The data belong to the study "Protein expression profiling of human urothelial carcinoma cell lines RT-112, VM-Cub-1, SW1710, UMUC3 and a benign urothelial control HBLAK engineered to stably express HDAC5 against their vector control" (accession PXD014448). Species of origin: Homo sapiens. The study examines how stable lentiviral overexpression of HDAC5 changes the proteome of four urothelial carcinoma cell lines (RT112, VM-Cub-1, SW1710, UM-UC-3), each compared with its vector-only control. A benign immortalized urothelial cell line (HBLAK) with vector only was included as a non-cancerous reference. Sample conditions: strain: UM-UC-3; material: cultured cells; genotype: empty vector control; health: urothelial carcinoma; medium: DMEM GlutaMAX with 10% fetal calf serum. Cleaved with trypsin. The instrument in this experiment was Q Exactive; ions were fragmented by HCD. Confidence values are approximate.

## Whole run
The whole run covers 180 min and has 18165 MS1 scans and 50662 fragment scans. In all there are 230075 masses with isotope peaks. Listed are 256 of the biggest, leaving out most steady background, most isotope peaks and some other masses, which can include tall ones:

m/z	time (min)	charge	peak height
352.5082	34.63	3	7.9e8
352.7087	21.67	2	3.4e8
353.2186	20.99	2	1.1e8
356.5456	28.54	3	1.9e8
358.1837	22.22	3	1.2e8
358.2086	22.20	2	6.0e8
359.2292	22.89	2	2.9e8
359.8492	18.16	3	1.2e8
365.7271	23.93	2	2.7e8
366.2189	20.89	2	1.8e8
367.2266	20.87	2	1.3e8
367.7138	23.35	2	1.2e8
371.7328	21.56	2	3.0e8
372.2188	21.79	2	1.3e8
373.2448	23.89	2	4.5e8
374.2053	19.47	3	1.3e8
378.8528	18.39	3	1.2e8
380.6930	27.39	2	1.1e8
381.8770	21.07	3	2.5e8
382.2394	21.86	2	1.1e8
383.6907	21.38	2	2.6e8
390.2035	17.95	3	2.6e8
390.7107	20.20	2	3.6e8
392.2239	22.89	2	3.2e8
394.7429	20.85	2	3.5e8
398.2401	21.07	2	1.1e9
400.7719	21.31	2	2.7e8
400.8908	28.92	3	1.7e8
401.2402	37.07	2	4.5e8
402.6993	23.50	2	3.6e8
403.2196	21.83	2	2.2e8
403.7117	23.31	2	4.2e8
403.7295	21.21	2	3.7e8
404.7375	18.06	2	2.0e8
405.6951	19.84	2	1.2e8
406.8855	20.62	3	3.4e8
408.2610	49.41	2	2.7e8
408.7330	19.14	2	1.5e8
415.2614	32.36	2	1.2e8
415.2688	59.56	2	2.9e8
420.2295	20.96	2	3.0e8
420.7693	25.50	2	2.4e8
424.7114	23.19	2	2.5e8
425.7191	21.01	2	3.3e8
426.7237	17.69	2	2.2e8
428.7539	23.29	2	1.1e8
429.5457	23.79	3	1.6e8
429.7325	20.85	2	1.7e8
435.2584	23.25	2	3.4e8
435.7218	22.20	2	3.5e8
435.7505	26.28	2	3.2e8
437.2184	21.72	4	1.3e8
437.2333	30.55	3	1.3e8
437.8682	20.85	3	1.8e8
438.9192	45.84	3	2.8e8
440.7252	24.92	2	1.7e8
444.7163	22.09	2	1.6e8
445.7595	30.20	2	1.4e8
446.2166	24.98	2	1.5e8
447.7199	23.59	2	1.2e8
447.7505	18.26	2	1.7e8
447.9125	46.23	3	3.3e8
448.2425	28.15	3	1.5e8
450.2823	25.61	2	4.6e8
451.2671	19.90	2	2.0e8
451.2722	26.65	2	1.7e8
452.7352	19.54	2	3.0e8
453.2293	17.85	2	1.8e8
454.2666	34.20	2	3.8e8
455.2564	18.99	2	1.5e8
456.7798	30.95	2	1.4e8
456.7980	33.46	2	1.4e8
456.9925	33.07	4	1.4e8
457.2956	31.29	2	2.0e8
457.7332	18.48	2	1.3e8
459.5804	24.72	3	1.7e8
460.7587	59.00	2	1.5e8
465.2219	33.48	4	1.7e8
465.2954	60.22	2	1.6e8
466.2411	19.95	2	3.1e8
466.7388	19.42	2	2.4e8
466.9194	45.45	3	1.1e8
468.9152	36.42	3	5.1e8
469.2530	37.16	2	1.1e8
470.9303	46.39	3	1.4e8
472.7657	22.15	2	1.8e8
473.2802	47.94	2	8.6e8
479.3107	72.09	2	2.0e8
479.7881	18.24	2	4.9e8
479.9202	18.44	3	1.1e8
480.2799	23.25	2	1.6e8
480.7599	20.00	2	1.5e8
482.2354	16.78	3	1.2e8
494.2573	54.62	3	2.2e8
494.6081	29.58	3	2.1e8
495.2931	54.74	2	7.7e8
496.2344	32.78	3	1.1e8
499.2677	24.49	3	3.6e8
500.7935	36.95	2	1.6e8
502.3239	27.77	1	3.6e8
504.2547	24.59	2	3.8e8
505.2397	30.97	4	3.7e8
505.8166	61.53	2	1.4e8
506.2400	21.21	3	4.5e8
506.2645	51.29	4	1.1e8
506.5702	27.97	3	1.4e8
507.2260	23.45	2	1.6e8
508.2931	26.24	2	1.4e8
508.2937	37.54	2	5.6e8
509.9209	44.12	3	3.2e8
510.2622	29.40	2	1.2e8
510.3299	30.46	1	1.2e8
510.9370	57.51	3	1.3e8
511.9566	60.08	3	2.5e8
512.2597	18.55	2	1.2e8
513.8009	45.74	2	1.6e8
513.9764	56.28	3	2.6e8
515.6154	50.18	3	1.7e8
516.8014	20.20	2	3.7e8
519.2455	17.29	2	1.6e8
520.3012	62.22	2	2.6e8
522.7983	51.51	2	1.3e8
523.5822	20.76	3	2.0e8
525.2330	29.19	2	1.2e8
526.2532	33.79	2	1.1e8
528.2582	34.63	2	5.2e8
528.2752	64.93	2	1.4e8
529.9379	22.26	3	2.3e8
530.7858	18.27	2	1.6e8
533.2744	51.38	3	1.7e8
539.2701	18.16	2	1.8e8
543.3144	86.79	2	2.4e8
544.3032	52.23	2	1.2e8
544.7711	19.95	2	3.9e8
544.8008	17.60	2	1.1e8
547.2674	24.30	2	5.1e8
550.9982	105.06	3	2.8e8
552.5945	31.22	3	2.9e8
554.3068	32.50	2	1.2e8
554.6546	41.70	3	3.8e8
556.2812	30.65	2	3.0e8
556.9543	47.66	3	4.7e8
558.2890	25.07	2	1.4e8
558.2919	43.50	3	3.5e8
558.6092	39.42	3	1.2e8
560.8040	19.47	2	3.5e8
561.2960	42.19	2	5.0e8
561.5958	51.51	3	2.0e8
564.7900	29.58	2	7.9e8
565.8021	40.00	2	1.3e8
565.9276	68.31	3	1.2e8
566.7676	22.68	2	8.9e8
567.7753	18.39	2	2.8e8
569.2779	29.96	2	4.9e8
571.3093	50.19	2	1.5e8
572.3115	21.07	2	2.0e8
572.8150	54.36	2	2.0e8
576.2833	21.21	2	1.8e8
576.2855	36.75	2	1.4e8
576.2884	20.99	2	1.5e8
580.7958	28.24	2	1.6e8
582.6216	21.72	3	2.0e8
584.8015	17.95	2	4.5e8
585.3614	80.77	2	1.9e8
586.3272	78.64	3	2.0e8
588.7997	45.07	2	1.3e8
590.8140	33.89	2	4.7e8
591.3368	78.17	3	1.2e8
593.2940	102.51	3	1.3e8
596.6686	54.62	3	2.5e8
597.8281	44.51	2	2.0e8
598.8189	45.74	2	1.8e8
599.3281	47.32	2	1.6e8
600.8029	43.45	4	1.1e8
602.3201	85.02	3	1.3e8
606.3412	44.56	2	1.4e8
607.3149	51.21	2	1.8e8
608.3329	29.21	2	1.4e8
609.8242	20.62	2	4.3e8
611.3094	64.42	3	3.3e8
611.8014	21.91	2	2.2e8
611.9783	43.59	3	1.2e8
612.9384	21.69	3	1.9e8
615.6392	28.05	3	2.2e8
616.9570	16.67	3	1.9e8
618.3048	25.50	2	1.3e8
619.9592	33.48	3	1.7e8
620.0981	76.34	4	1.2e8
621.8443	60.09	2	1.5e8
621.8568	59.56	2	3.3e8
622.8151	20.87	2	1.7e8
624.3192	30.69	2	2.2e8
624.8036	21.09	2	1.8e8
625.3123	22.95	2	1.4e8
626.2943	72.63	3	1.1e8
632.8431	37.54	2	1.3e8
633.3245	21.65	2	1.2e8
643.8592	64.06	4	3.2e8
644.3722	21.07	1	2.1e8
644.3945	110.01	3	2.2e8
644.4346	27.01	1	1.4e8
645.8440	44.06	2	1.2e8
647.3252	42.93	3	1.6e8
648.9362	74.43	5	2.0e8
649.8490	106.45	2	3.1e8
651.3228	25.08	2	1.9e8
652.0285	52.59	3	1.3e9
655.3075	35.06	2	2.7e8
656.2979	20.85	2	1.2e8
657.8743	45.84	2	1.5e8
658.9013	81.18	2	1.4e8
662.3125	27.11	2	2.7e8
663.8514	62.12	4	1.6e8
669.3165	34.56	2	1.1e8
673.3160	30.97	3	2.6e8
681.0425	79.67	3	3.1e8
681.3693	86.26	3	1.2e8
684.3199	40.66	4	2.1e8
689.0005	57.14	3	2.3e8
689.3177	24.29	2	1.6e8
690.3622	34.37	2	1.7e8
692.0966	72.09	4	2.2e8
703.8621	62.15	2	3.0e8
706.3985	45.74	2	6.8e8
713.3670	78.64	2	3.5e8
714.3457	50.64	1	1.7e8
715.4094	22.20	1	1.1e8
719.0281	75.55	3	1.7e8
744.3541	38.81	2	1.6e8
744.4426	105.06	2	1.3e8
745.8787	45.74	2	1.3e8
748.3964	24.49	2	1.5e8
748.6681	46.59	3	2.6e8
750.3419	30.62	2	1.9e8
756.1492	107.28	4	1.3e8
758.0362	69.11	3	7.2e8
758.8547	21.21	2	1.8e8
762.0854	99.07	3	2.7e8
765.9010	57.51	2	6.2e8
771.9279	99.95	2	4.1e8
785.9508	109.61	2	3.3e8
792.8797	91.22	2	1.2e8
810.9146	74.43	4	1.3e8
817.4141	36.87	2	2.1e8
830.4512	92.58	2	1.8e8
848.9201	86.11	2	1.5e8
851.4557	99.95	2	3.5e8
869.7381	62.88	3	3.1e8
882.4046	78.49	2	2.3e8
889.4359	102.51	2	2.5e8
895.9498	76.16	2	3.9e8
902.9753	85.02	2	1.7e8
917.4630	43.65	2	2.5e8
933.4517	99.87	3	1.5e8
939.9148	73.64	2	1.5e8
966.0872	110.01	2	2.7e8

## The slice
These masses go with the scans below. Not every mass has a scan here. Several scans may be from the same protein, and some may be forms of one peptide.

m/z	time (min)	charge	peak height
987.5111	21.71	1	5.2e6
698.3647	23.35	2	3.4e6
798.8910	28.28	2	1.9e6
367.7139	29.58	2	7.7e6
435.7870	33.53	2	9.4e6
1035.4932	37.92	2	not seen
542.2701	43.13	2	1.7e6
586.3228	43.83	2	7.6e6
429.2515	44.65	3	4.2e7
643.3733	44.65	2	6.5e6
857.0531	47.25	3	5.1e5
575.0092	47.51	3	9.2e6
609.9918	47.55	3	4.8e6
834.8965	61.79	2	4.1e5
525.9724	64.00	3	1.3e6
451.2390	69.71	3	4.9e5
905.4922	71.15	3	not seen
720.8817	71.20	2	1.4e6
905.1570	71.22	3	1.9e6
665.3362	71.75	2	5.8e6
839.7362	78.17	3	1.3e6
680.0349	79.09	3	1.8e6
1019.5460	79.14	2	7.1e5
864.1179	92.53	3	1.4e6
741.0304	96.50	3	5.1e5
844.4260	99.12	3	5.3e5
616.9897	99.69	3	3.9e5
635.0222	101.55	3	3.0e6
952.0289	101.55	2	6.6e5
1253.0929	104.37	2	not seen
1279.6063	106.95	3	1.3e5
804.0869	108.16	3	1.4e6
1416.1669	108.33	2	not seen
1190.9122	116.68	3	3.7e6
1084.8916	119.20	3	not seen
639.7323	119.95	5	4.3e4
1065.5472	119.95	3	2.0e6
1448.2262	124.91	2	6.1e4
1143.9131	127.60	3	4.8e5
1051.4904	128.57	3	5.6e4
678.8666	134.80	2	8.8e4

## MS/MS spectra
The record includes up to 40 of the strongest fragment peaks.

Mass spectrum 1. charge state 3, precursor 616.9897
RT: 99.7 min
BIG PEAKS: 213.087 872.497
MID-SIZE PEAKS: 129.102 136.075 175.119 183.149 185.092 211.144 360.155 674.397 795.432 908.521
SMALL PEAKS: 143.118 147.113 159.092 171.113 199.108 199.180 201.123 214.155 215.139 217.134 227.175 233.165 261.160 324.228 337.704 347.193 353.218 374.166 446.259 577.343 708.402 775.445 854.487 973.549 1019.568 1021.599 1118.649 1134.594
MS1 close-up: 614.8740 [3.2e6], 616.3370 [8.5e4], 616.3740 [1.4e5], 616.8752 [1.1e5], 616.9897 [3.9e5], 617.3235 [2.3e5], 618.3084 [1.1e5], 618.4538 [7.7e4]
Matched peaks:
mz,ion
147.113,y1
347.193,y3
446.259,y4
171.113,b2
129.102,y1-H2O
775.445,y7-H2O
143.118,a2
136.075,Y immonium
Candidates:
1. IGQFGVGFYSAYLVAEK (confidence 0.65)
Source protein: Heat shock protein HSP 90-beta (HSP90AB1, P08238) (or a close relative), if the peptide is right

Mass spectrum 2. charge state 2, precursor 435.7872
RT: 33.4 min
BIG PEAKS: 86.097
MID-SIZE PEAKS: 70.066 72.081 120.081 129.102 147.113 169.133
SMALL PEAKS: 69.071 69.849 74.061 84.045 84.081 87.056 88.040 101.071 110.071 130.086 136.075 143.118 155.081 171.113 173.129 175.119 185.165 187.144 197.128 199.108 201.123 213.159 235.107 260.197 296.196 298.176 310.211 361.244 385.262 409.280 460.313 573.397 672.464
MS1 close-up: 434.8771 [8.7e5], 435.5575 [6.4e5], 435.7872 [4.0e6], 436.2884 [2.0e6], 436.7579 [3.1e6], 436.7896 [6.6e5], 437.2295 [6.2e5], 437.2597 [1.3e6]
Matched peaks:
mz,ion
147.113,y1
260.197,y2
361.244,y3
460.313,y4
573.397,y5
672.464,y6
385.262,y7^2+
199.108,b2
298.176,b3
129.102,y1-H2O
130.086,y1-NH3
74.061,a1
171.113,a2
169.133,int(PV-CO)
173.129,int(VT-CO)
185.165,int(VI-CO)
197.128,int(PV)
201.123,int(VT)
213.159,int(VI)
310.211,int(PVI)
409.280,int(PVIV)
70.066,P immonium
72.081,V immonium
84.081,K-NH3 immonium
86.097,L/I immonium
Candidates:
1. TPVIVTLK (confidence 0.99)
Source protein: Hypoxia up-regulated protein 1 (HYOU1, Q9Y4L1)

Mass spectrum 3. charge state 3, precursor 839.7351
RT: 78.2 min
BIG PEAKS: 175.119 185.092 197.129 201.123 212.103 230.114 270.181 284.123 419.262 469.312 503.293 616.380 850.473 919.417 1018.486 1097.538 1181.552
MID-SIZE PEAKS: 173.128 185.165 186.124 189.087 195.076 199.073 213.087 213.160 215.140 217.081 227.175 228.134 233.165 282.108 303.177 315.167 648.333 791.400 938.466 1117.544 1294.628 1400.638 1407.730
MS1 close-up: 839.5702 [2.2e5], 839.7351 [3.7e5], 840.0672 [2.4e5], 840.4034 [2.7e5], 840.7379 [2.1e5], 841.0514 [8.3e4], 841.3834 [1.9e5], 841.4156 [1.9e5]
Matched peaks:
mz,ion
175.119,y1
303.177,y3
503.293,y5
616.380,y6
850.473,y8
1097.538,y10
1400.638,y13
919.417,b8
1018.486,b9
1117.544,b10
Candidates:
1. KTSETEGWVVSSESC[Carbamidomethyl]SFLSIGAR (confidence 0.90)
Source protein: Amidophosphoribosyltransferase (PPAT, Q06203)

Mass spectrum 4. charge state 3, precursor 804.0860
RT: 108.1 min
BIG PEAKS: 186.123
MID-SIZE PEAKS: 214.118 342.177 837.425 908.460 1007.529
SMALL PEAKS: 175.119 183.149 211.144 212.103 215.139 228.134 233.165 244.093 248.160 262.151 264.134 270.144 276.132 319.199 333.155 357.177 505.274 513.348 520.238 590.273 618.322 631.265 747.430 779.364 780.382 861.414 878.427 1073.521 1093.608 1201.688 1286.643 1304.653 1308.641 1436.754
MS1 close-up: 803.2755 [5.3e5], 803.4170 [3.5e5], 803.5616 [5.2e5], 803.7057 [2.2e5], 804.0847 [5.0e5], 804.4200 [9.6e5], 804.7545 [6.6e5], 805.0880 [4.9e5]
Matched peaks:
mz,ion
248.160,y2
319.199,y3
505.274,y4
837.425,y7
908.460,y8
1007.529,y9
1308.641,y12
1436.754,y13
214.118,b2
342.177,b3
618.322,b5
861.414,b7
1304.653,b11
1286.643,b11-H2O
1073.521,b19-NH3^2+
186.123,a2
228.134,int(VQ)
244.093,int(NE)
276.132,int(FQ)
333.155,int(GFQ)
357.177,int(LNE)
520.238,int(YLNE)
Candidates:
1. [Carbamidomethyl]-GVQYLNEIKDSVVAGFQWATK (confidence 0.75)
Source protein: Elongation factor 2 (EEF2, P13639), if the peptide is right

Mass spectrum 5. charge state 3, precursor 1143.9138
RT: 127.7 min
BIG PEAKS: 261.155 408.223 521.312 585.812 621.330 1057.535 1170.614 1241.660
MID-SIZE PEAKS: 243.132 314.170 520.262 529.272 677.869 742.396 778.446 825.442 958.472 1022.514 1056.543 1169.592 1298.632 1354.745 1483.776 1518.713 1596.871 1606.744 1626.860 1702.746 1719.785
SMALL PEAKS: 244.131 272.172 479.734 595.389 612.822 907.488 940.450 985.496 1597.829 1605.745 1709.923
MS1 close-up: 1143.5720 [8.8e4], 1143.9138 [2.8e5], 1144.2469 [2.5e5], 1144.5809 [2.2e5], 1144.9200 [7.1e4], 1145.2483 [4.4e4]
Matched peaks:
mz,ion
261.155,y2
408.223,y3
521.312,y4
778.446,y7
907.488,y8
1022.514,y9
1169.592,y10
1298.632,y11
1518.713,y13
1605.745,y14
1719.785,y15
244.131,y2-NH3
1702.746,y15-NH3
612.822,b12-H2O^2+
1057.535,b20-H2O^2+
243.132,int(LE)
314.170,int(ALE)
Candidates:
1. K[Carboxymethyl]PPTFGDASVIALELLNSGYEFDEGSIIFNK (confidence 0.20)
2. [Carboxymethyl]-KPPTFGDASVIALELLNSGYEFDEGSIIFNK (confidence 0.10)
Source protein: ATP synthase F(1) complex subunit gamma, mitochondrial (ATP5F1C, P36542), if the peptide is right

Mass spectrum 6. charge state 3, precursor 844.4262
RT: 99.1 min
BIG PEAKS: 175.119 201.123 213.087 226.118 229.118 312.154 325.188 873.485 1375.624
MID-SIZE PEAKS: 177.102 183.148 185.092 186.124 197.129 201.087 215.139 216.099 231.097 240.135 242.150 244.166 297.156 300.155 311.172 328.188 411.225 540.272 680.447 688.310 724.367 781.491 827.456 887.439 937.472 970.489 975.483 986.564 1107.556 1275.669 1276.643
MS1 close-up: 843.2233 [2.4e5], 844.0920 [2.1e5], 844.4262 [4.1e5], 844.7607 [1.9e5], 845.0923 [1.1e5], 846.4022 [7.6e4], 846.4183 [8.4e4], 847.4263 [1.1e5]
Matched peaks:
mz,ion
244.166,y2
724.367,y6
887.439,y7
1276.643,y10
186.124,b1
970.489,b9
411.225,b3-NH3
Candidates:
1. [Carbamidomethyl]-KIEIGDGAELTAEFLYDEVHPK (confidence 0.20)
2. K[Carbamidomethyl]IEIGDGAELTAEFLYDEVHPK (confidence 0.20)
Source protein: Twinfilin-2 (TWF2, Q6IBS0), if the peptide is right

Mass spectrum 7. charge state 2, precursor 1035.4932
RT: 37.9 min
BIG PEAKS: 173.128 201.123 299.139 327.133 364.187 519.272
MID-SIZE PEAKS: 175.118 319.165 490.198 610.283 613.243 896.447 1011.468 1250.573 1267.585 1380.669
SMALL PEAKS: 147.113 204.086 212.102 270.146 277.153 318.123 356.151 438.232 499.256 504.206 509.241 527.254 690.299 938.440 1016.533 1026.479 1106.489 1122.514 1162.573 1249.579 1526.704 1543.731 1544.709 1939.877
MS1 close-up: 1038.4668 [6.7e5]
Matched peaks:
mz,ion
147.113,y1
438.232,y3
610.283,y5
896.447,y7
1011.468,y8
1267.585,y10
1380.669,y11
1543.731,y12
201.123,b2
364.187,b3
527.254,b4
1122.514,y9-NH3
1249.579,y10-H2O
1250.573,y10-NH3
1526.704,y12-NH3
509.241,b4-H2O
173.128,a2
499.256,a4
1026.479,p-H2O^2+
277.153,int(LY)
299.139,int(YY-CO)
327.133,int(YY)
490.198,int(YYY)
Candidates:
1. SLYYYIQQDTK[Carbamidomethyl]GDYQK (confidence 0.70)
Source protein: Annexin A2 (ANXA2, P07355) (or a close relative), if the peptide is right

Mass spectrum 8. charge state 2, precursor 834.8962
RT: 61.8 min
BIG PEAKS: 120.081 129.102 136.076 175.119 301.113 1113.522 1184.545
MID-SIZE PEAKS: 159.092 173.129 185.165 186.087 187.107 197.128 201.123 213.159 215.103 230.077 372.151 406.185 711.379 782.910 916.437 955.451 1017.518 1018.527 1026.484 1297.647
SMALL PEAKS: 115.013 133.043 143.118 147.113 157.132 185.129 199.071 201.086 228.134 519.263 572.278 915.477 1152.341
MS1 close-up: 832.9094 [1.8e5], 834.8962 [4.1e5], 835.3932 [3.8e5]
Matched peaks:
mz,ion
175.119,y1
406.185,y3
519.263,y4
955.451,y7
1026.484,y8
1113.522,y9
1184.545,y10
1297.647,y11
186.087,b2
301.113,b3
372.151,b4
157.132,int(AI-CO)
185.129,int(AI)
230.077,int(ND)
133.043,C(cam) immonium
136.076,Y immonium
Candidates:
1. ANDAIASAC[Carbamidomethyl]LYIAC[Carbamidomethyl]R (confidence 0.99)
Source protein: Transcription initiation factor IIB (GTF2B, Q00403)

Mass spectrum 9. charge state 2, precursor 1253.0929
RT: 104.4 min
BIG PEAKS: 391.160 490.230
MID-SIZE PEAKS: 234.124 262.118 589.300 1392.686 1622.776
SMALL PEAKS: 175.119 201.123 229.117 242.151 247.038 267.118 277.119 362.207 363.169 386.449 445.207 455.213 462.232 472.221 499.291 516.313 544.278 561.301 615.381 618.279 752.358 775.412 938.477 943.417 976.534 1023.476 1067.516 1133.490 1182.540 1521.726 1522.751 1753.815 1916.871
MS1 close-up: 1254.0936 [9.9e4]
Matched peaks:
mz,ion
516.313,y4
615.381,y5
775.412,y6
938.477,y7
1067.516,y8
1182.540,y9
1392.686,y11
1521.726,y12
1622.776,y13
1753.815,y14
1916.871,y15
262.118,b2
391.160,b3
490.230,b4
589.300,b5
752.358,b6
499.291,y4-NH3
472.221,b4-H2O
234.124,a2
363.169,a3
462.232,a4
561.301,a5
201.123,int(EV-CO)
229.117,int(EV)
242.151,int(QL)
277.119,int(FE)
362.207,int(VVY)
455.213,int(EPID)
618.279,int(PIDEY)
Candidates:
1. [Carbamidomethyl]-GFEVVYMTEPIDEYC[Carbamidomethyl]VQQLK (confidence 0.75)
Source protein: Heat shock protein HSP 90-beta (HSP90AB1, P08238) (or a close relative), if the peptide is right

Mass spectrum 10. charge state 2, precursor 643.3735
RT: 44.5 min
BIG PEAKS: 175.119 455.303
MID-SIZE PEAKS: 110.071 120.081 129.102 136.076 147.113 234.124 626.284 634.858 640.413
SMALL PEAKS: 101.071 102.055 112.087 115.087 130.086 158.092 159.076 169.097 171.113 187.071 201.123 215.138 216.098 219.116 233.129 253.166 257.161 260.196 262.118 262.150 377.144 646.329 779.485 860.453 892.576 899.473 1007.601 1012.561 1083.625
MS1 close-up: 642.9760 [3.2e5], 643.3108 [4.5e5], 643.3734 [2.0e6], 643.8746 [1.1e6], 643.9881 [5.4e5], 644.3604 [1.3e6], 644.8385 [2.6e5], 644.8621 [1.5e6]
Matched peaks:
mz,ion
175.119,y1
640.413,y6
455.303,y8^2+
262.118,b2
377.144,b3
646.329,b5
899.473,b8
1012.561,b9
158.092,y1-NH3
257.161,y2-NH3
779.485,y7-NH3
892.576,y8-NH3
1007.601,y9-NH3
234.124,a2
634.858,p-NH3^2+
112.087,R-NH3 immonium
120.081,F immonium
Candidates:
1. NFDLRPGVIVR (confidence 0.99)
Source protein: S-adenosylmethionine synthase isoform type-2 (MAT2A, P31153) (or a close relative)

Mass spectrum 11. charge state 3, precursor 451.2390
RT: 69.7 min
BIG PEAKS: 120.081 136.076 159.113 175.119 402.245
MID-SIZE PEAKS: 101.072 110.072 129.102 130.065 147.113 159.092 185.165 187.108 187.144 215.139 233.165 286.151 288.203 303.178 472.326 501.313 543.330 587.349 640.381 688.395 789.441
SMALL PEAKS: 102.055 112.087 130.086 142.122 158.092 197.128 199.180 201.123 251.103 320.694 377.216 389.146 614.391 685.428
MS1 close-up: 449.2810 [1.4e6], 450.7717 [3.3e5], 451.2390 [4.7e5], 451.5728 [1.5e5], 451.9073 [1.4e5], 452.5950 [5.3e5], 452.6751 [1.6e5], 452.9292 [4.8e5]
Matched peaks:
mz,ion
175.119,y1
303.178,y2
402.245,y3
501.313,y4
614.391,y5
187.108,b2
158.092,y1-NH3
286.151,y2-NH3
159.113,a2
389.146,int(SWD)
101.072,Q immonium
112.087,R-NH3 immonium
136.076,Y immonium
159.092,W immonium
Candidates:
1. SVYSWDIVVQR (confidence 0.99)
Source protein: Eukaryotic translation initiation factor 3 subunit D (EIF3D, O15371)

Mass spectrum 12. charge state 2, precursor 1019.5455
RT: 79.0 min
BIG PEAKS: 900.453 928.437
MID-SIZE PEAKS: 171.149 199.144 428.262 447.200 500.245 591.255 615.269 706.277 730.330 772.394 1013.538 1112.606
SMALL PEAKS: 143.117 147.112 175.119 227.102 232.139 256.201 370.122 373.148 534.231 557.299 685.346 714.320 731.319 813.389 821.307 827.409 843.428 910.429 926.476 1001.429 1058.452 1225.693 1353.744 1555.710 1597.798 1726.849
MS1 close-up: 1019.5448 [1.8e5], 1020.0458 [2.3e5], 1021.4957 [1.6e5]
Matched peaks:
mz,ion
175.119,y1
232.139,y2
428.262,y4
557.299,y5
772.394,y7
843.428,y8
900.453,y9
1013.538,y10
1112.606,y11
1225.693,y12
1597.798,y15
1726.849,y16
199.144,b2
685.346,b6
813.389,b7
926.476,b8
1353.744,b13
171.149,a2
227.102,int(EP)
Candidates:
1. VVIEDEQLVLGASQEPVGR (confidence 0.99)
Source protein: Twinfilin-2 (TWF2, Q6IBS0)

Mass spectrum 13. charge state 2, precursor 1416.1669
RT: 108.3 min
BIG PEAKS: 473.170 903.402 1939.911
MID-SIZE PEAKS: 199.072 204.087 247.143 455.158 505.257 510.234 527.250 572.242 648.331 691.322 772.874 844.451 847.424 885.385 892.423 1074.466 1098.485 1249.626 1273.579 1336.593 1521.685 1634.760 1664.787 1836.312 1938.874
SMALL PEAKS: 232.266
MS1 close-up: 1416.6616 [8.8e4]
Matched peaks:
mz,ion
505.257,y5
691.322,y7
903.402,y9
1074.466,y11
1336.593,y13
1521.685,y15
1634.760,y16
473.170,b4
572.242,b5
885.385,b8
1098.485,b10
455.158,b4-H2O
Candidates:
1. C[Pyro-carbamidomethyl]ISEVQANNVVLGQYVGNPDGEGEATK (confidence 0.35)
Source protein: Glucose-6-phosphate 1-dehydrogenase (G6PD, P11413), if the peptide is right

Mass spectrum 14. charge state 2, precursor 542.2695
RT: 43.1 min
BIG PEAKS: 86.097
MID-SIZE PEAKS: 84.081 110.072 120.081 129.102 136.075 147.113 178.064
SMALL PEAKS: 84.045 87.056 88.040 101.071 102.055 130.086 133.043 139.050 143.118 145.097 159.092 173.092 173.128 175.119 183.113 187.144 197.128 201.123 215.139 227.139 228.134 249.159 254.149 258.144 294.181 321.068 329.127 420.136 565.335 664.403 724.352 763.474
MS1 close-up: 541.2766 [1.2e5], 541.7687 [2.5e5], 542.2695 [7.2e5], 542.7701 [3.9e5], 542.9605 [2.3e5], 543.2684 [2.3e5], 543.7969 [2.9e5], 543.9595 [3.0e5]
Matched peaks:
mz,ion
147.113,y1
294.181,y2
565.335,y5
664.403,y6
763.474,y7
321.068,b2
420.136,b3
129.102,y1-H2O
130.086,y1-NH3
133.043,a1
187.144,int(TL-CO)
197.128,int(TL-H2O)
215.139,int(TL)
258.144,int(VGT)
84.081,K-NH3 immonium
86.097,L/I immonium
120.081,F immonium
Candidates:
1. C[Carbamidomethyl]C[Carbamidomethyl]VVGTLFK (confidence 0.99)
Source protein: DNA polymerase delta subunit 2 (POLD2, P49005)

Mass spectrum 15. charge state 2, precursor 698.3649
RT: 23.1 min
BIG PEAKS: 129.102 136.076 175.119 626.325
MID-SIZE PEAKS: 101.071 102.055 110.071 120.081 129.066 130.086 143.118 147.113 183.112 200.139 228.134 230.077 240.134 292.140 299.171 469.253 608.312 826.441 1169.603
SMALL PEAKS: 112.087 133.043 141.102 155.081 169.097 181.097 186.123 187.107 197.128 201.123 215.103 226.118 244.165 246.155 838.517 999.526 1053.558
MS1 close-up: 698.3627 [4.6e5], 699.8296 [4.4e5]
Matched peaks:
mz,ion
147.113,y1
626.325,y5
826.441,y7
129.066,b2
228.134,b3
129.102,y1-H2O
130.086,y1-NH3
608.312,y5-H2O
101.071,a2
200.139,a3
230.077,int(DGG)
110.071,H immonium
Candidates:
1. GAVDGGLSIPH[Carbamidomethyl]STK (confidence 0.35)
Source protein: Large ribosomal subunit protein uL18 (RPL5, P46777), if the peptide is right

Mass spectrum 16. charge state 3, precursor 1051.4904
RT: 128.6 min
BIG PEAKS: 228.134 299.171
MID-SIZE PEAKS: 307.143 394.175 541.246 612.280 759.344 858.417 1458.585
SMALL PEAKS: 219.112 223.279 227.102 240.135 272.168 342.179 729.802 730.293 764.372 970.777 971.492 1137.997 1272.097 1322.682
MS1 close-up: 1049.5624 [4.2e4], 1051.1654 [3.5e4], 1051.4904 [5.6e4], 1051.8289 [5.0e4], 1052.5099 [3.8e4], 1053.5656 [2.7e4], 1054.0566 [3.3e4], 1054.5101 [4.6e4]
Matched peaks:
mz,ion
307.143,y2
394.175,y3
541.246,y4
612.280,y5
759.344,y6
858.417,y7
971.492,y8
228.134,b2
299.171,b3
219.112,int(AF)
Candidates:
1. NLAFYPPHPDYTWSFDDIIVFAFSC[Carbamidomethyl]K at M+2 (confidence 0.90)
Source protein: Procollagen galactosyltransferase 1 (COLGALT1, Q8NBJ5)

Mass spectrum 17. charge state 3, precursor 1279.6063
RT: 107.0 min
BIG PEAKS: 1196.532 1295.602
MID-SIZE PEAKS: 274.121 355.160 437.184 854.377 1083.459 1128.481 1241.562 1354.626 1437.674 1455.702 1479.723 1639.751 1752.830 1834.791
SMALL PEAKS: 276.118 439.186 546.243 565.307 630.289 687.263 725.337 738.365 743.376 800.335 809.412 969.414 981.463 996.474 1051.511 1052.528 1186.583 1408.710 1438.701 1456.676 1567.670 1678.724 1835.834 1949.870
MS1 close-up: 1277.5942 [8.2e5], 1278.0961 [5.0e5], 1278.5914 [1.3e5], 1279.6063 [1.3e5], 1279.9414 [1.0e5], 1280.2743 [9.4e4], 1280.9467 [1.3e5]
Matched peaks:
mz,ion
565.307,y4
725.337,y5
854.377,y6
969.414,y7
1083.459,y8
1196.532,y9
1295.602,y10
1408.710,y11
1479.723,y12
1639.751,y13
1752.830,y14
1128.481,b9
1241.562,b10
1354.626,b11
1455.702,b12
1437.674,b12-H2O
274.121,int(LC[Carbamidomethyl])
355.160,int(QEP)
630.289,int(PEQFQ)
743.376,int(PEQFQL)
800.335,int(PC[Carbamidomethyl]YHEI)
Candidates:
1. LAQEPC[Carbamidomethyl]YHEIITPEQFQLC[Carbamidomethyl]ALVINDEC[Carbamidomethyl]YQVR (confidence 0.99)
Source protein: Sister chromatid cohesion protein PDS5 homolog A (PDS5A, Q29RF7)

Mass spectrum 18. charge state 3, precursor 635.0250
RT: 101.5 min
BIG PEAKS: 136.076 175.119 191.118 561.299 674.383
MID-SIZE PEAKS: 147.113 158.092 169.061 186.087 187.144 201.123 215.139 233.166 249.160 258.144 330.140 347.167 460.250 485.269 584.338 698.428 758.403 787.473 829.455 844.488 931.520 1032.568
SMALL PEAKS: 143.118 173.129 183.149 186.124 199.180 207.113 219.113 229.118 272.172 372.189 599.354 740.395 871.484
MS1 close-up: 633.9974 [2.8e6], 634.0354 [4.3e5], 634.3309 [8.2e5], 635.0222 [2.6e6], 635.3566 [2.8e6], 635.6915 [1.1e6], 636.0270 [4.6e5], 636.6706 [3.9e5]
Matched peaks:
mz,ion
175.119,y1
347.167,y3
460.250,y4
561.299,y5
674.383,y6
787.473,y7
844.488,y8
931.520,y9
1032.568,y10
372.189,b4
485.269,b5
584.338,b6
758.403,b8
871.484,b9
158.092,y1-NH3
330.140,y3-NH3
740.395,b8-H2O
173.129,int(SL-CO)
186.124,int(GK)
187.144,int(LT-CO)
201.123,int(SL)
215.139,int(LT)
229.118,int(DL)
258.144,int(SGL)
Candidates:
1. AGKDLVSSLTSGLLTIGDR (confidence 0.99)
Source protein: ATP-citrate synthase (ACLY, P53396)

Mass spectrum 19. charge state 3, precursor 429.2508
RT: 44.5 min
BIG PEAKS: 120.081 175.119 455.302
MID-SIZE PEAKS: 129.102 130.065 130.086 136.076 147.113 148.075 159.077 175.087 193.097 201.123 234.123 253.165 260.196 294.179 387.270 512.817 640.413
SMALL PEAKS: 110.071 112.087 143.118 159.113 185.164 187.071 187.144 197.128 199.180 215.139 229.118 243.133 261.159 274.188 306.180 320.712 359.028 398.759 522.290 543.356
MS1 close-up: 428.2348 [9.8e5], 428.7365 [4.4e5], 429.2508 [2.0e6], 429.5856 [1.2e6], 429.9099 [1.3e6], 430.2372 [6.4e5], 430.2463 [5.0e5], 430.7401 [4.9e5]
The same neutral mass as scan 10, in a different charge state and at about the same time. Shared peaks include scan 10's y1, y6 and y8^2+.
Matched peaks:
mz,ion
175.119,y1
274.188,y2
387.270,y3
543.356,y5
640.413,y6
320.712,y6^2+
398.759,y7^2+
455.302,y8^2+
512.817,y9^2+
234.123,a2
201.123,int(DL-CO)
229.118,int(DL)
112.087,R-NH3 immonium
120.081,F immonium
Candidates:
1. NFDLRPGVIVR (confidence 0.99)
Source protein: S-adenosylmethionine synthase isoform type-2 (MAT2A, P31153) (or a close relative)

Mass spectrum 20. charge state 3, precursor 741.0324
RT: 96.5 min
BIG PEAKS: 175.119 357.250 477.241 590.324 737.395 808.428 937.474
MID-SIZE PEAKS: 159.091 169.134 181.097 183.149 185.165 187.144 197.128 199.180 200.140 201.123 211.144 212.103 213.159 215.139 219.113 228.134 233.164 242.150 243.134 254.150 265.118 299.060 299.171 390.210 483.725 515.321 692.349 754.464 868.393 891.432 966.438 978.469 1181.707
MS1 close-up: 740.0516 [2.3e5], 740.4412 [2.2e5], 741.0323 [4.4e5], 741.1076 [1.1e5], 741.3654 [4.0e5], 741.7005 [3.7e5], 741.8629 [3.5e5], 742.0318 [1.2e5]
Matched peaks:
mz,ion
175.119,y1
390.210,y4
477.241,y5
590.324,y6
737.395,y7
808.428,y8
937.474,y9
Candidates:
1. EKFAGGDYTTTIEAFISASGR (confidence 0.90)
Source protein: Bifunctional glutamate/proline--tRNA ligase (EPRS1, P07814)

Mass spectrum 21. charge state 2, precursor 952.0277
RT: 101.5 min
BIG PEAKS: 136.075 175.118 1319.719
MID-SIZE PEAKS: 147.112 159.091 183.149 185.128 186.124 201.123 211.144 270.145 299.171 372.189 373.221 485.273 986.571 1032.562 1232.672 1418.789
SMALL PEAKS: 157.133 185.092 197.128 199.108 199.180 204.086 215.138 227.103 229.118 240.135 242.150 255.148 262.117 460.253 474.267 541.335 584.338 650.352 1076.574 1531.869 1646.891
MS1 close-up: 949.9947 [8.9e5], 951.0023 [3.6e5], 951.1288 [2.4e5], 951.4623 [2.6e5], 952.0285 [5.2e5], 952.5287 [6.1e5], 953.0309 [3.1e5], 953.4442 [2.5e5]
Same neutral mass as scan 18, in a different charge state and at about the same time. Shared peaks include that scan's b4, b5, b6, y1, y4 and y10.
Matched peaks:
mz,ion
175.118,y1
460.253,y4
1032.562,y10
1232.672,y12
1319.719,y13
1418.789,y14
1531.869,y15
1646.891,y16
372.189,b4
485.273,b5
584.338,b6
240.135,b3-NH3
186.124,int(GK)
197.128,int(LT-H2O)
201.123,int(SL)
215.138,int(LT)
229.118,int(DL)
Candidates:
1. AGKDLVSSLTSGLLTIGDR (confidence 0.90)
Source protein: ATP-citrate synthase (ACLY, P53396)

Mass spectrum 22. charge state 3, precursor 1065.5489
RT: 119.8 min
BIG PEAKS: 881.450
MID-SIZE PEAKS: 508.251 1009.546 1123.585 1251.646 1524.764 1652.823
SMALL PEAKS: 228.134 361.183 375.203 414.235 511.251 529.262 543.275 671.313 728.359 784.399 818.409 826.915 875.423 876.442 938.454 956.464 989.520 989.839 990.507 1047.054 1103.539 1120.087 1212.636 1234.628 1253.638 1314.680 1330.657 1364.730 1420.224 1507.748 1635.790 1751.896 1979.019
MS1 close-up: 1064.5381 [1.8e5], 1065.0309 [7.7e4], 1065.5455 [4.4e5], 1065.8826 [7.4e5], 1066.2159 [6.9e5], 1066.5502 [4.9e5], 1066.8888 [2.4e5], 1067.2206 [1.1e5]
Matched peaks:
mz,ion
361.183,y3
508.251,y4
671.313,y5
784.399,y6
881.450,y7
1009.546,y8
1123.585,y9
1251.646,y10
1364.730,y11
1524.764,y12
1652.823,y13
826.915,y13^2+
1751.896,y14
876.442,y14^2+
1979.019,y16
1120.087,y18^2+
1212.636,y20^2+
414.235,b4
529.262,b5
956.464,b9
1103.539,b10
1330.657,b12
1234.628,y10-NH3
1507.748,y12-NH3
1635.790,y13-NH3
818.409,y13-NH3^2+
511.251,b5-H2O
938.454,b9-H2O
228.134,int(LN)
375.203,int(FLN)
Candidates:
1. EVKGDLENAFLNLVQC[Carbamidomethyl]IQNKPLYFADR (confidence 0.99)
Source protein: Annexin A2 (ANXA2, P07355)

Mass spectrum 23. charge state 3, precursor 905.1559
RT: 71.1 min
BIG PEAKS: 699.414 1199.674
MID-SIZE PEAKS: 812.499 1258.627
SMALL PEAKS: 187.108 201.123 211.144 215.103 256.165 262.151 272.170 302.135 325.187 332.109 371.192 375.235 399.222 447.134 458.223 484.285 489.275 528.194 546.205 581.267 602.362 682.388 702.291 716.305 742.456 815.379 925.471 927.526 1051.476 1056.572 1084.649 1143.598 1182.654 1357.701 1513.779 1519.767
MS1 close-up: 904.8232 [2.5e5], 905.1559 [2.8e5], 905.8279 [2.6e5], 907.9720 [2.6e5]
Matched peaks:
mz,ion
256.165,b3
371.192,b4
458.223,b5
702.291,b7
815.379,b8
1199.674,y10-H2O
302.135,int(VDS)
325.187,int(PLN)
332.109,int(DSE)
447.134,int(DSED)
Candidates:
1. GVVDSEDLPLNISREMLQQSKILK at M+1 (confidence 0.35)
2. GVVDSEDLPLN[Deamidated]ISREMLQQSKILK (confidence 0.15)
3. GVVDSEDLPLNISREMLQ[Deamidated]QSKILK (confidence 0.05)
4. GVVDSEDLPLNISREMLQQ[Deamidated]SKILK (confidence 0.05)
Source protein: Heat shock protein HSP 90-beta (HSP90AB1, P08238) (or a close relative), if the peptide is right

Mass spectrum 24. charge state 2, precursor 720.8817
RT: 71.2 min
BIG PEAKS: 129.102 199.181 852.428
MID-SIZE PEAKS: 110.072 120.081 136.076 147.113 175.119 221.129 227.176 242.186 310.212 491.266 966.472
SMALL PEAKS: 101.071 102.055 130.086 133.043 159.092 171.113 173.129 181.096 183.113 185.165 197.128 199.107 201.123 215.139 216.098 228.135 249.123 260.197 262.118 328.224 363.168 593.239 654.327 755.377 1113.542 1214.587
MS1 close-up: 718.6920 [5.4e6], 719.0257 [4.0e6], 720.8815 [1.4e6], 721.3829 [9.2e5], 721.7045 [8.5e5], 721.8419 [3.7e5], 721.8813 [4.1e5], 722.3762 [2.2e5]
Matched peaks:
mz,ion
147.113,y1
260.197,y2
491.266,y4
654.327,y5
755.377,y6
852.428,y7
966.472,y8
1113.542,y9
1214.587,y10
227.176,b2
328.224,b3
129.102,y1-H2O
130.086,y1-NH3
242.186,y2-H2O
310.212,b3-H2O
199.181,a2
171.113,int(PT-CO)
181.096,int(PT-H2O)
197.128,int(LT-H2O)
199.107,int(PT)
215.139,int(LT)
221.129,int(TF-CO)
249.123,int(TF)
262.118,int(FN)
363.168,int(TFN)
593.239,int(PTYC[Carbamidomethyl]A)
120.081,F immonium
133.043,C(cam) immonium
136.076,Y immonium
Candidates:
1. LLTFNPTYC[Carbamidomethyl]ALK (confidence 0.99)
Source protein: Ubiquitin conjugation factor E4 A (UBE4A, Q14139)

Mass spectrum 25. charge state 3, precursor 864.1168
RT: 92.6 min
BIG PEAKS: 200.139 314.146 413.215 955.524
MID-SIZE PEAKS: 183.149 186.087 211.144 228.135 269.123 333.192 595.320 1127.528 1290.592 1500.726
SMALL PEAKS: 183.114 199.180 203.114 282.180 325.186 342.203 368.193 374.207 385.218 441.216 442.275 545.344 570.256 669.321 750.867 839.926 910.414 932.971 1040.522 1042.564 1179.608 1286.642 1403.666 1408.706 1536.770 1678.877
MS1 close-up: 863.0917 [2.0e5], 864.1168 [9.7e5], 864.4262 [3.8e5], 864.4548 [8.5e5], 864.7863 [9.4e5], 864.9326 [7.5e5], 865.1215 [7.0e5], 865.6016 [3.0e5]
Matched peaks:
mz,ion
333.192,y2
545.344,y4
955.524,y8
1042.564,y9
1179.608,y10
1408.706,y13
1536.770,y15
839.926,y17^2+
932.971,y18^2+
186.087,b2
314.146,b3
413.215,b4
595.320,b6-H2O
385.218,a4
200.139,int(QV-CO)
228.135,int(QV)
Candidates:
1. [Carbamidomethyl]-AGQVVTIWAAGAGATHSPPTDLVWK (confidence 0.70)
Source protein: Prelamin-A/C (LMNA, P02545), if the peptide is right

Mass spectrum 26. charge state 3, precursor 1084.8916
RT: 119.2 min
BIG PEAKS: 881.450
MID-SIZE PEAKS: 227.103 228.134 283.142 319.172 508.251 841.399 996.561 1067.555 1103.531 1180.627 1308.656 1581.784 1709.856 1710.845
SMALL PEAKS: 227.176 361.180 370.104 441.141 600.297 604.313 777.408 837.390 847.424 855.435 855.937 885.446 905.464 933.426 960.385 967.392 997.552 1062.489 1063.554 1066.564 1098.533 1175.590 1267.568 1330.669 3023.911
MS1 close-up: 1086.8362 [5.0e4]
Matched peaks:
mz,ion
361.180,y3
508.251,y4
881.450,y7
1067.555,y8
1710.845,y13
905.464,y14^2+
885.446,b8
1103.531,b10
1330.669,b12
1066.564,y17-H2O^2+
1175.590,y19-H2O^2+
600.297,b11-NH3^2+
Candidates:
1. EVKGDLENAFLNLVQC[Carbamidomethyl]IQNK[Carboxymethyl]PLYFADR (confidence 0.40)
Source protein: Annexin A2 (ANXA2, P07355), if the peptide is right

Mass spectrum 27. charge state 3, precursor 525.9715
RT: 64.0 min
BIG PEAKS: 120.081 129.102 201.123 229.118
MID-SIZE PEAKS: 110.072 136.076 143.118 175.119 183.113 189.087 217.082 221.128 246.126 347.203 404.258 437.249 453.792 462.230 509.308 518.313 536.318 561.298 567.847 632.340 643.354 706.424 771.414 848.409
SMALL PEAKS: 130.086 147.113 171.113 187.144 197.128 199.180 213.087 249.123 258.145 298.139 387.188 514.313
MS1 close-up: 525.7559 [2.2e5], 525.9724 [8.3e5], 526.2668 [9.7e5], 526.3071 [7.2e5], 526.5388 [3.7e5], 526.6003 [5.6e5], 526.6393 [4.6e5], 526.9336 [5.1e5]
Matched peaks:
mz,ion
175.119,y1
437.249,y3
536.318,y4
706.424,y6
514.313,b4
643.354,b5
771.414,b6
120.081,F immonium
136.076,Y immonium
Candidates:
1. RPFIEQVGLVYVR (confidence 0.99)
Source protein: RNA helicase aquarius (AQR, O60306)
Looks chimeric with: DTVATQLSEAVDATR [z=3] - b2 217.082, y3 347.203, b4 387.188, y4 462.230, y5 561.298, y6 632.340, y8 848.409

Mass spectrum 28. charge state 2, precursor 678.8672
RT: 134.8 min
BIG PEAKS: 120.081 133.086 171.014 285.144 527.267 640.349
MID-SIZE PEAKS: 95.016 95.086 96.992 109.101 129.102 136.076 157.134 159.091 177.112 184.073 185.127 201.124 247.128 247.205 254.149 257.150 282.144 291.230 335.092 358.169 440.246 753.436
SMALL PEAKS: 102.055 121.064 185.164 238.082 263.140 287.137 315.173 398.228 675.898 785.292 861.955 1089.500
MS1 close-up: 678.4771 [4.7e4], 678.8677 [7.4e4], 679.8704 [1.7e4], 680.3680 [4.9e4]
Matched peaks:
mz,ion
247.128,y2
285.144,b2
398.228,b3
527.267,b4
640.349,b5
753.436,b6
257.150,a2
102.055,E immonium
Candidates:
1. [Acetyl]-ELIEIISGAAALD (confidence 0.90)
Source protein: ATP synthase F(1) complex subunit gamma, mitochondrial (ATP5F1C, P36542)

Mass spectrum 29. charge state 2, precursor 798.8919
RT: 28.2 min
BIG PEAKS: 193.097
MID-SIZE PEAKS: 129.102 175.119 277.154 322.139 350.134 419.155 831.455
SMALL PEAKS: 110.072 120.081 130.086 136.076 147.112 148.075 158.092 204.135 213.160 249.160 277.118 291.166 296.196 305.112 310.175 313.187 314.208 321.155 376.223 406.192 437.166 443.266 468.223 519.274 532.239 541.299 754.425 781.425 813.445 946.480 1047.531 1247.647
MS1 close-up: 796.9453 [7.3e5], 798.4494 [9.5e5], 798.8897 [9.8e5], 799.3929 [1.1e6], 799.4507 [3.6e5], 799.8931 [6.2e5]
Matched peaks:
mz,ion
147.112,y1
204.135,y2
291.166,y3
406.192,y4
519.274,y5
831.455,y8
946.480,y9
1047.531,y10
1247.647,y12
350.134,b2
437.166,b3
129.102,y1-H2O
130.086,y1-NH3
813.445,y8-H2O
419.155,b3-H2O
532.239,b4-H2O
193.097,a1
322.139,a2
313.187,int(PSK)
541.299,int(PSKLD)
136.076,Y immonium
Candidates:
1. [Carbamidomethyl]-YESLTDPSKLDSGK (confidence 0.70)
Source protein: Heat shock protein HSP 90-beta (HSP90AB1, P08238) (or a close relative), if the peptide is right

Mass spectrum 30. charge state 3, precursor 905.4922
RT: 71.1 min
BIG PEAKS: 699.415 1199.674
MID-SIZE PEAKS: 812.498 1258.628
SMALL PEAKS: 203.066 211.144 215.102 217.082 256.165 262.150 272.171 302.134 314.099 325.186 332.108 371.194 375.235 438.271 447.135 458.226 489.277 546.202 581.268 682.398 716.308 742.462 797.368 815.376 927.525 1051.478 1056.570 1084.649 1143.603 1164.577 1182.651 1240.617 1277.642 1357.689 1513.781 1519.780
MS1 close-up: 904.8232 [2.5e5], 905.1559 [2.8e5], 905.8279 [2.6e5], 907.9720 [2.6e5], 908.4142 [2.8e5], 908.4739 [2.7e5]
Matched peaks:
mz,ion
256.165,b3
371.194,b4
458.226,b5
815.376,b8
1199.674,y10-H2O
797.368,b8-H2O
302.134,int(VDS)
314.099,int(DSE-H2O)
325.186,int(PLN)
332.108,int(DSE)
438.271,int(LPLN)
447.135,int(DSED)
Candidates:
1. GVVDSEDLPLNISREMLQQSKILK at M+2 (confidence 0.55)
Source protein: Heat shock protein HSP 90-beta (HSP90AB1, P08238) (or a close relative), if the peptide is right

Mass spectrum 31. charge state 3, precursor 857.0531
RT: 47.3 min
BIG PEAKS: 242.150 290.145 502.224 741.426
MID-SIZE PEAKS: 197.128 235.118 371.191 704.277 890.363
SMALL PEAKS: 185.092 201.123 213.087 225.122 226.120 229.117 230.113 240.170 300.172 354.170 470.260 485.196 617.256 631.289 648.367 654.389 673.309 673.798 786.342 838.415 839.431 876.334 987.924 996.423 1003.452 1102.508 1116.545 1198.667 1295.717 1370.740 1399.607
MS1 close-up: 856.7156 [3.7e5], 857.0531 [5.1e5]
Matched peaks: none made
Candidates: no peptide assigned

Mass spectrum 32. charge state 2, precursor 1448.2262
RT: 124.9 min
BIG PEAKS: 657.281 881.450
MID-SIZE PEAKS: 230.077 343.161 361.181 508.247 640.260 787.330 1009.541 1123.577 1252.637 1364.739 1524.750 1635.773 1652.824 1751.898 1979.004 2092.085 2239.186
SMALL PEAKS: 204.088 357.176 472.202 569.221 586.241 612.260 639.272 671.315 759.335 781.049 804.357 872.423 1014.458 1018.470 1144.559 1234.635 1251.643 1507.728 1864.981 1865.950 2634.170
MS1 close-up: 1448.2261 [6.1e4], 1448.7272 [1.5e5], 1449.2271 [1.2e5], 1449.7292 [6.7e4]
Against scan 22, this peptide measures about 299.19 Da lighter. Shared peaks include that scan's y8, y9, y10, y11, y12, y13, y14 and y16. Shifted by that mass: that scan's b5 to 230.077 (b2 here), b9 to 657.281 (b6 here), b10 to 804.357 (b7 here).
Matched peaks:
mz,ion
361.181,y3
508.247,y4
671.315,y5
881.450,y7
1009.541,y8
1123.577,y9
1251.643,y10
1364.739,y11
1524.750,y12
1652.824,y13
1751.898,y14
1864.981,y15
1979.004,y16
2092.085,y17
2239.186,y18
230.077,b2
343.161,b3
472.202,b4
586.241,b5
657.281,b6
804.357,b7
1144.559,b10
1234.635,y10-NH3
1507.728,y12-NH3
1635.773,y13-NH3
569.221,b5-NH3
639.272,b6-H2O
640.260,b6-NH3
787.330,b7-NH3
1014.458,b9-NH3
357.176,int(LEN)
Candidates:
1. [Carbamidomethyl]-GDLENAFLNLVQC[Carbamidomethyl]IQNKPLYFADR (confidence 0.55)
2. GD[Carbamidomethyl]LENAFLNLVQC[Carbamidomethyl]IQNKPLYFADR (confidence 0.05)
Source protein: Annexin A2 (ANXA2, P07355), if the peptide is right

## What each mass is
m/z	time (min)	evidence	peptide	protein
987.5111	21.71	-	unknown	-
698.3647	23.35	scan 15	GAVDGGLSIPH[Carbamidomethyl]STK (only a guess)	RPL5, if the peptide is right
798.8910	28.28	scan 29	[Carbamidomethyl]-YESLTDPSKLDSGK (uncertain)	HSP90AB1 (or a close relative), if the peptide is right
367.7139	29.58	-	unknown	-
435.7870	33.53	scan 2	TPVIVTLK	HYOU1
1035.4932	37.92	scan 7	SLYYYIQQDTK[Carbamidomethyl]GDYQK (uncertain)	ANXA2 (or a close relative), if the peptide is right
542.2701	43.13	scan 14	C[Carbamidomethyl]C[Carbamidomethyl]VVGTLFK	POLD2
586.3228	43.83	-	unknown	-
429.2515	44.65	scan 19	NFDLRPGVIVR	MAT2A (or a close relative)
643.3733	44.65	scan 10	NFDLRPGVIVR	MAT2A (or a close relative)
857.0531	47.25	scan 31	unknown	-
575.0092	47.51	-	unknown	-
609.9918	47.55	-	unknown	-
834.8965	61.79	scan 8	ANDAIASAC[Carbamidomethyl]LYIAC[Carbamidomethyl]R	GTF2B
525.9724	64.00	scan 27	RPFIEQVGLVYVR	AQR
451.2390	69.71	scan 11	SVYSWDIVVQR	EIF3D
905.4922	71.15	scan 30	GVVDSEDLPLNISREMLQQSKILK at M+2 (uncertain)	HSP90AB1 (or a close relative), if the peptide is right
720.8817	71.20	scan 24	LLTFNPTYC[Carbamidomethyl]ALK	UBE4A
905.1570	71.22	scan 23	GVVDSEDLPLNISREMLQQSKILK at M+1 (only a guess)	HSP90AB1 (or a close relative), if the peptide is right
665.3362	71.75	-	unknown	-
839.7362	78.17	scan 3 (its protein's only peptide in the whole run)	KTSETEGWVVSSESC[Carbamidomethyl]SFLSIGAR	PPAT (rests on one peptide)
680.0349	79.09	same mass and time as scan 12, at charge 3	VVIEDEQLVLGASQEPVGR	TWF2
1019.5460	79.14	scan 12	VVIEDEQLVLGASQEPVGR	TWF2
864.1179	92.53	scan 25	[Carbamidomethyl]-AGQVVTIWAAGAGATHSPPTDLVWK (uncertain)	LMNA, if the peptide is right
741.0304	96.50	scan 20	EKFAGGDYTTTIEAFISASGR	EPRS1
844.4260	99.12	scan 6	[Carbamidomethyl]-KIEIGDGAELTAEFLYDEVHPK (only a guess)	TWF2, if the peptide is right
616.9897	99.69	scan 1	IGQFGVGFYSAYLVAEK (uncertain)	HSP90AB1 (or a close relative), if the peptide is right
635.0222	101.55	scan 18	AGKDLVSSLTSGLLTIGDR	ACLY
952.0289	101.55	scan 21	AGKDLVSSLTSGLLTIGDR	ACLY
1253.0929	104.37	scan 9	[Carbamidomethyl]-GFEVVYMTEPIDEYC[Carbamidomethyl]VQQLK (uncertain)	HSP90AB1 (or a close relative), if the peptide is right
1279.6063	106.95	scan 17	LAQEPC[Carbamidomethyl]YHEIITPEQFQLC[Carbamidomethyl]ALVINDEC[Carbamidomethyl]YQVR	PDS5A
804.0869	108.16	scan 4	[Carbamidomethyl]-GVQYLNEIKDSVVAGFQWATK (uncertain)	EEF2, if the peptide is right
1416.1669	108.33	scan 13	C[Pyro-carbamidomethyl]ISEVQANNVVLGQYVGNPDGEGEATK (only a guess)	G6PD, if the peptide is right
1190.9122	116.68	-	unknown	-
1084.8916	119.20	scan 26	EVKGDLENAFLNLVQC[Carbamidomethyl]IQNK[Carboxymethyl]PLYFADR (only a guess)	ANXA2, if the peptide is right
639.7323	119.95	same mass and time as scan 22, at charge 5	EVKGDLENAFLNLVQC[Carbamidomethyl]IQNKPLYFADR	ANXA2
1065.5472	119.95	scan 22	EVKGDLENAFLNLVQC[Carbamidomethyl]IQNKPLYFADR	ANXA2
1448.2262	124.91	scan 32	[Carbamidomethyl]-GDLENAFLNLVQC[Carbamidomethyl]IQNKPLYFADR (uncertain)	ANXA2, if the peptide is right
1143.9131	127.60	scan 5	K[Carboxymethyl]PPTFGDASVIALELLNSGYEFDEGSIIFNK (only a guess)	ATP5F1C, if the peptide is right
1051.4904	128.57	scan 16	NLAFYPPHPDYTWSFDDIIVFAFSC[Carbamidomethyl]K at M+2	COLGALT1
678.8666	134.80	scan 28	[Acetyl]-ELIEIISGAAALD	ATP5F1C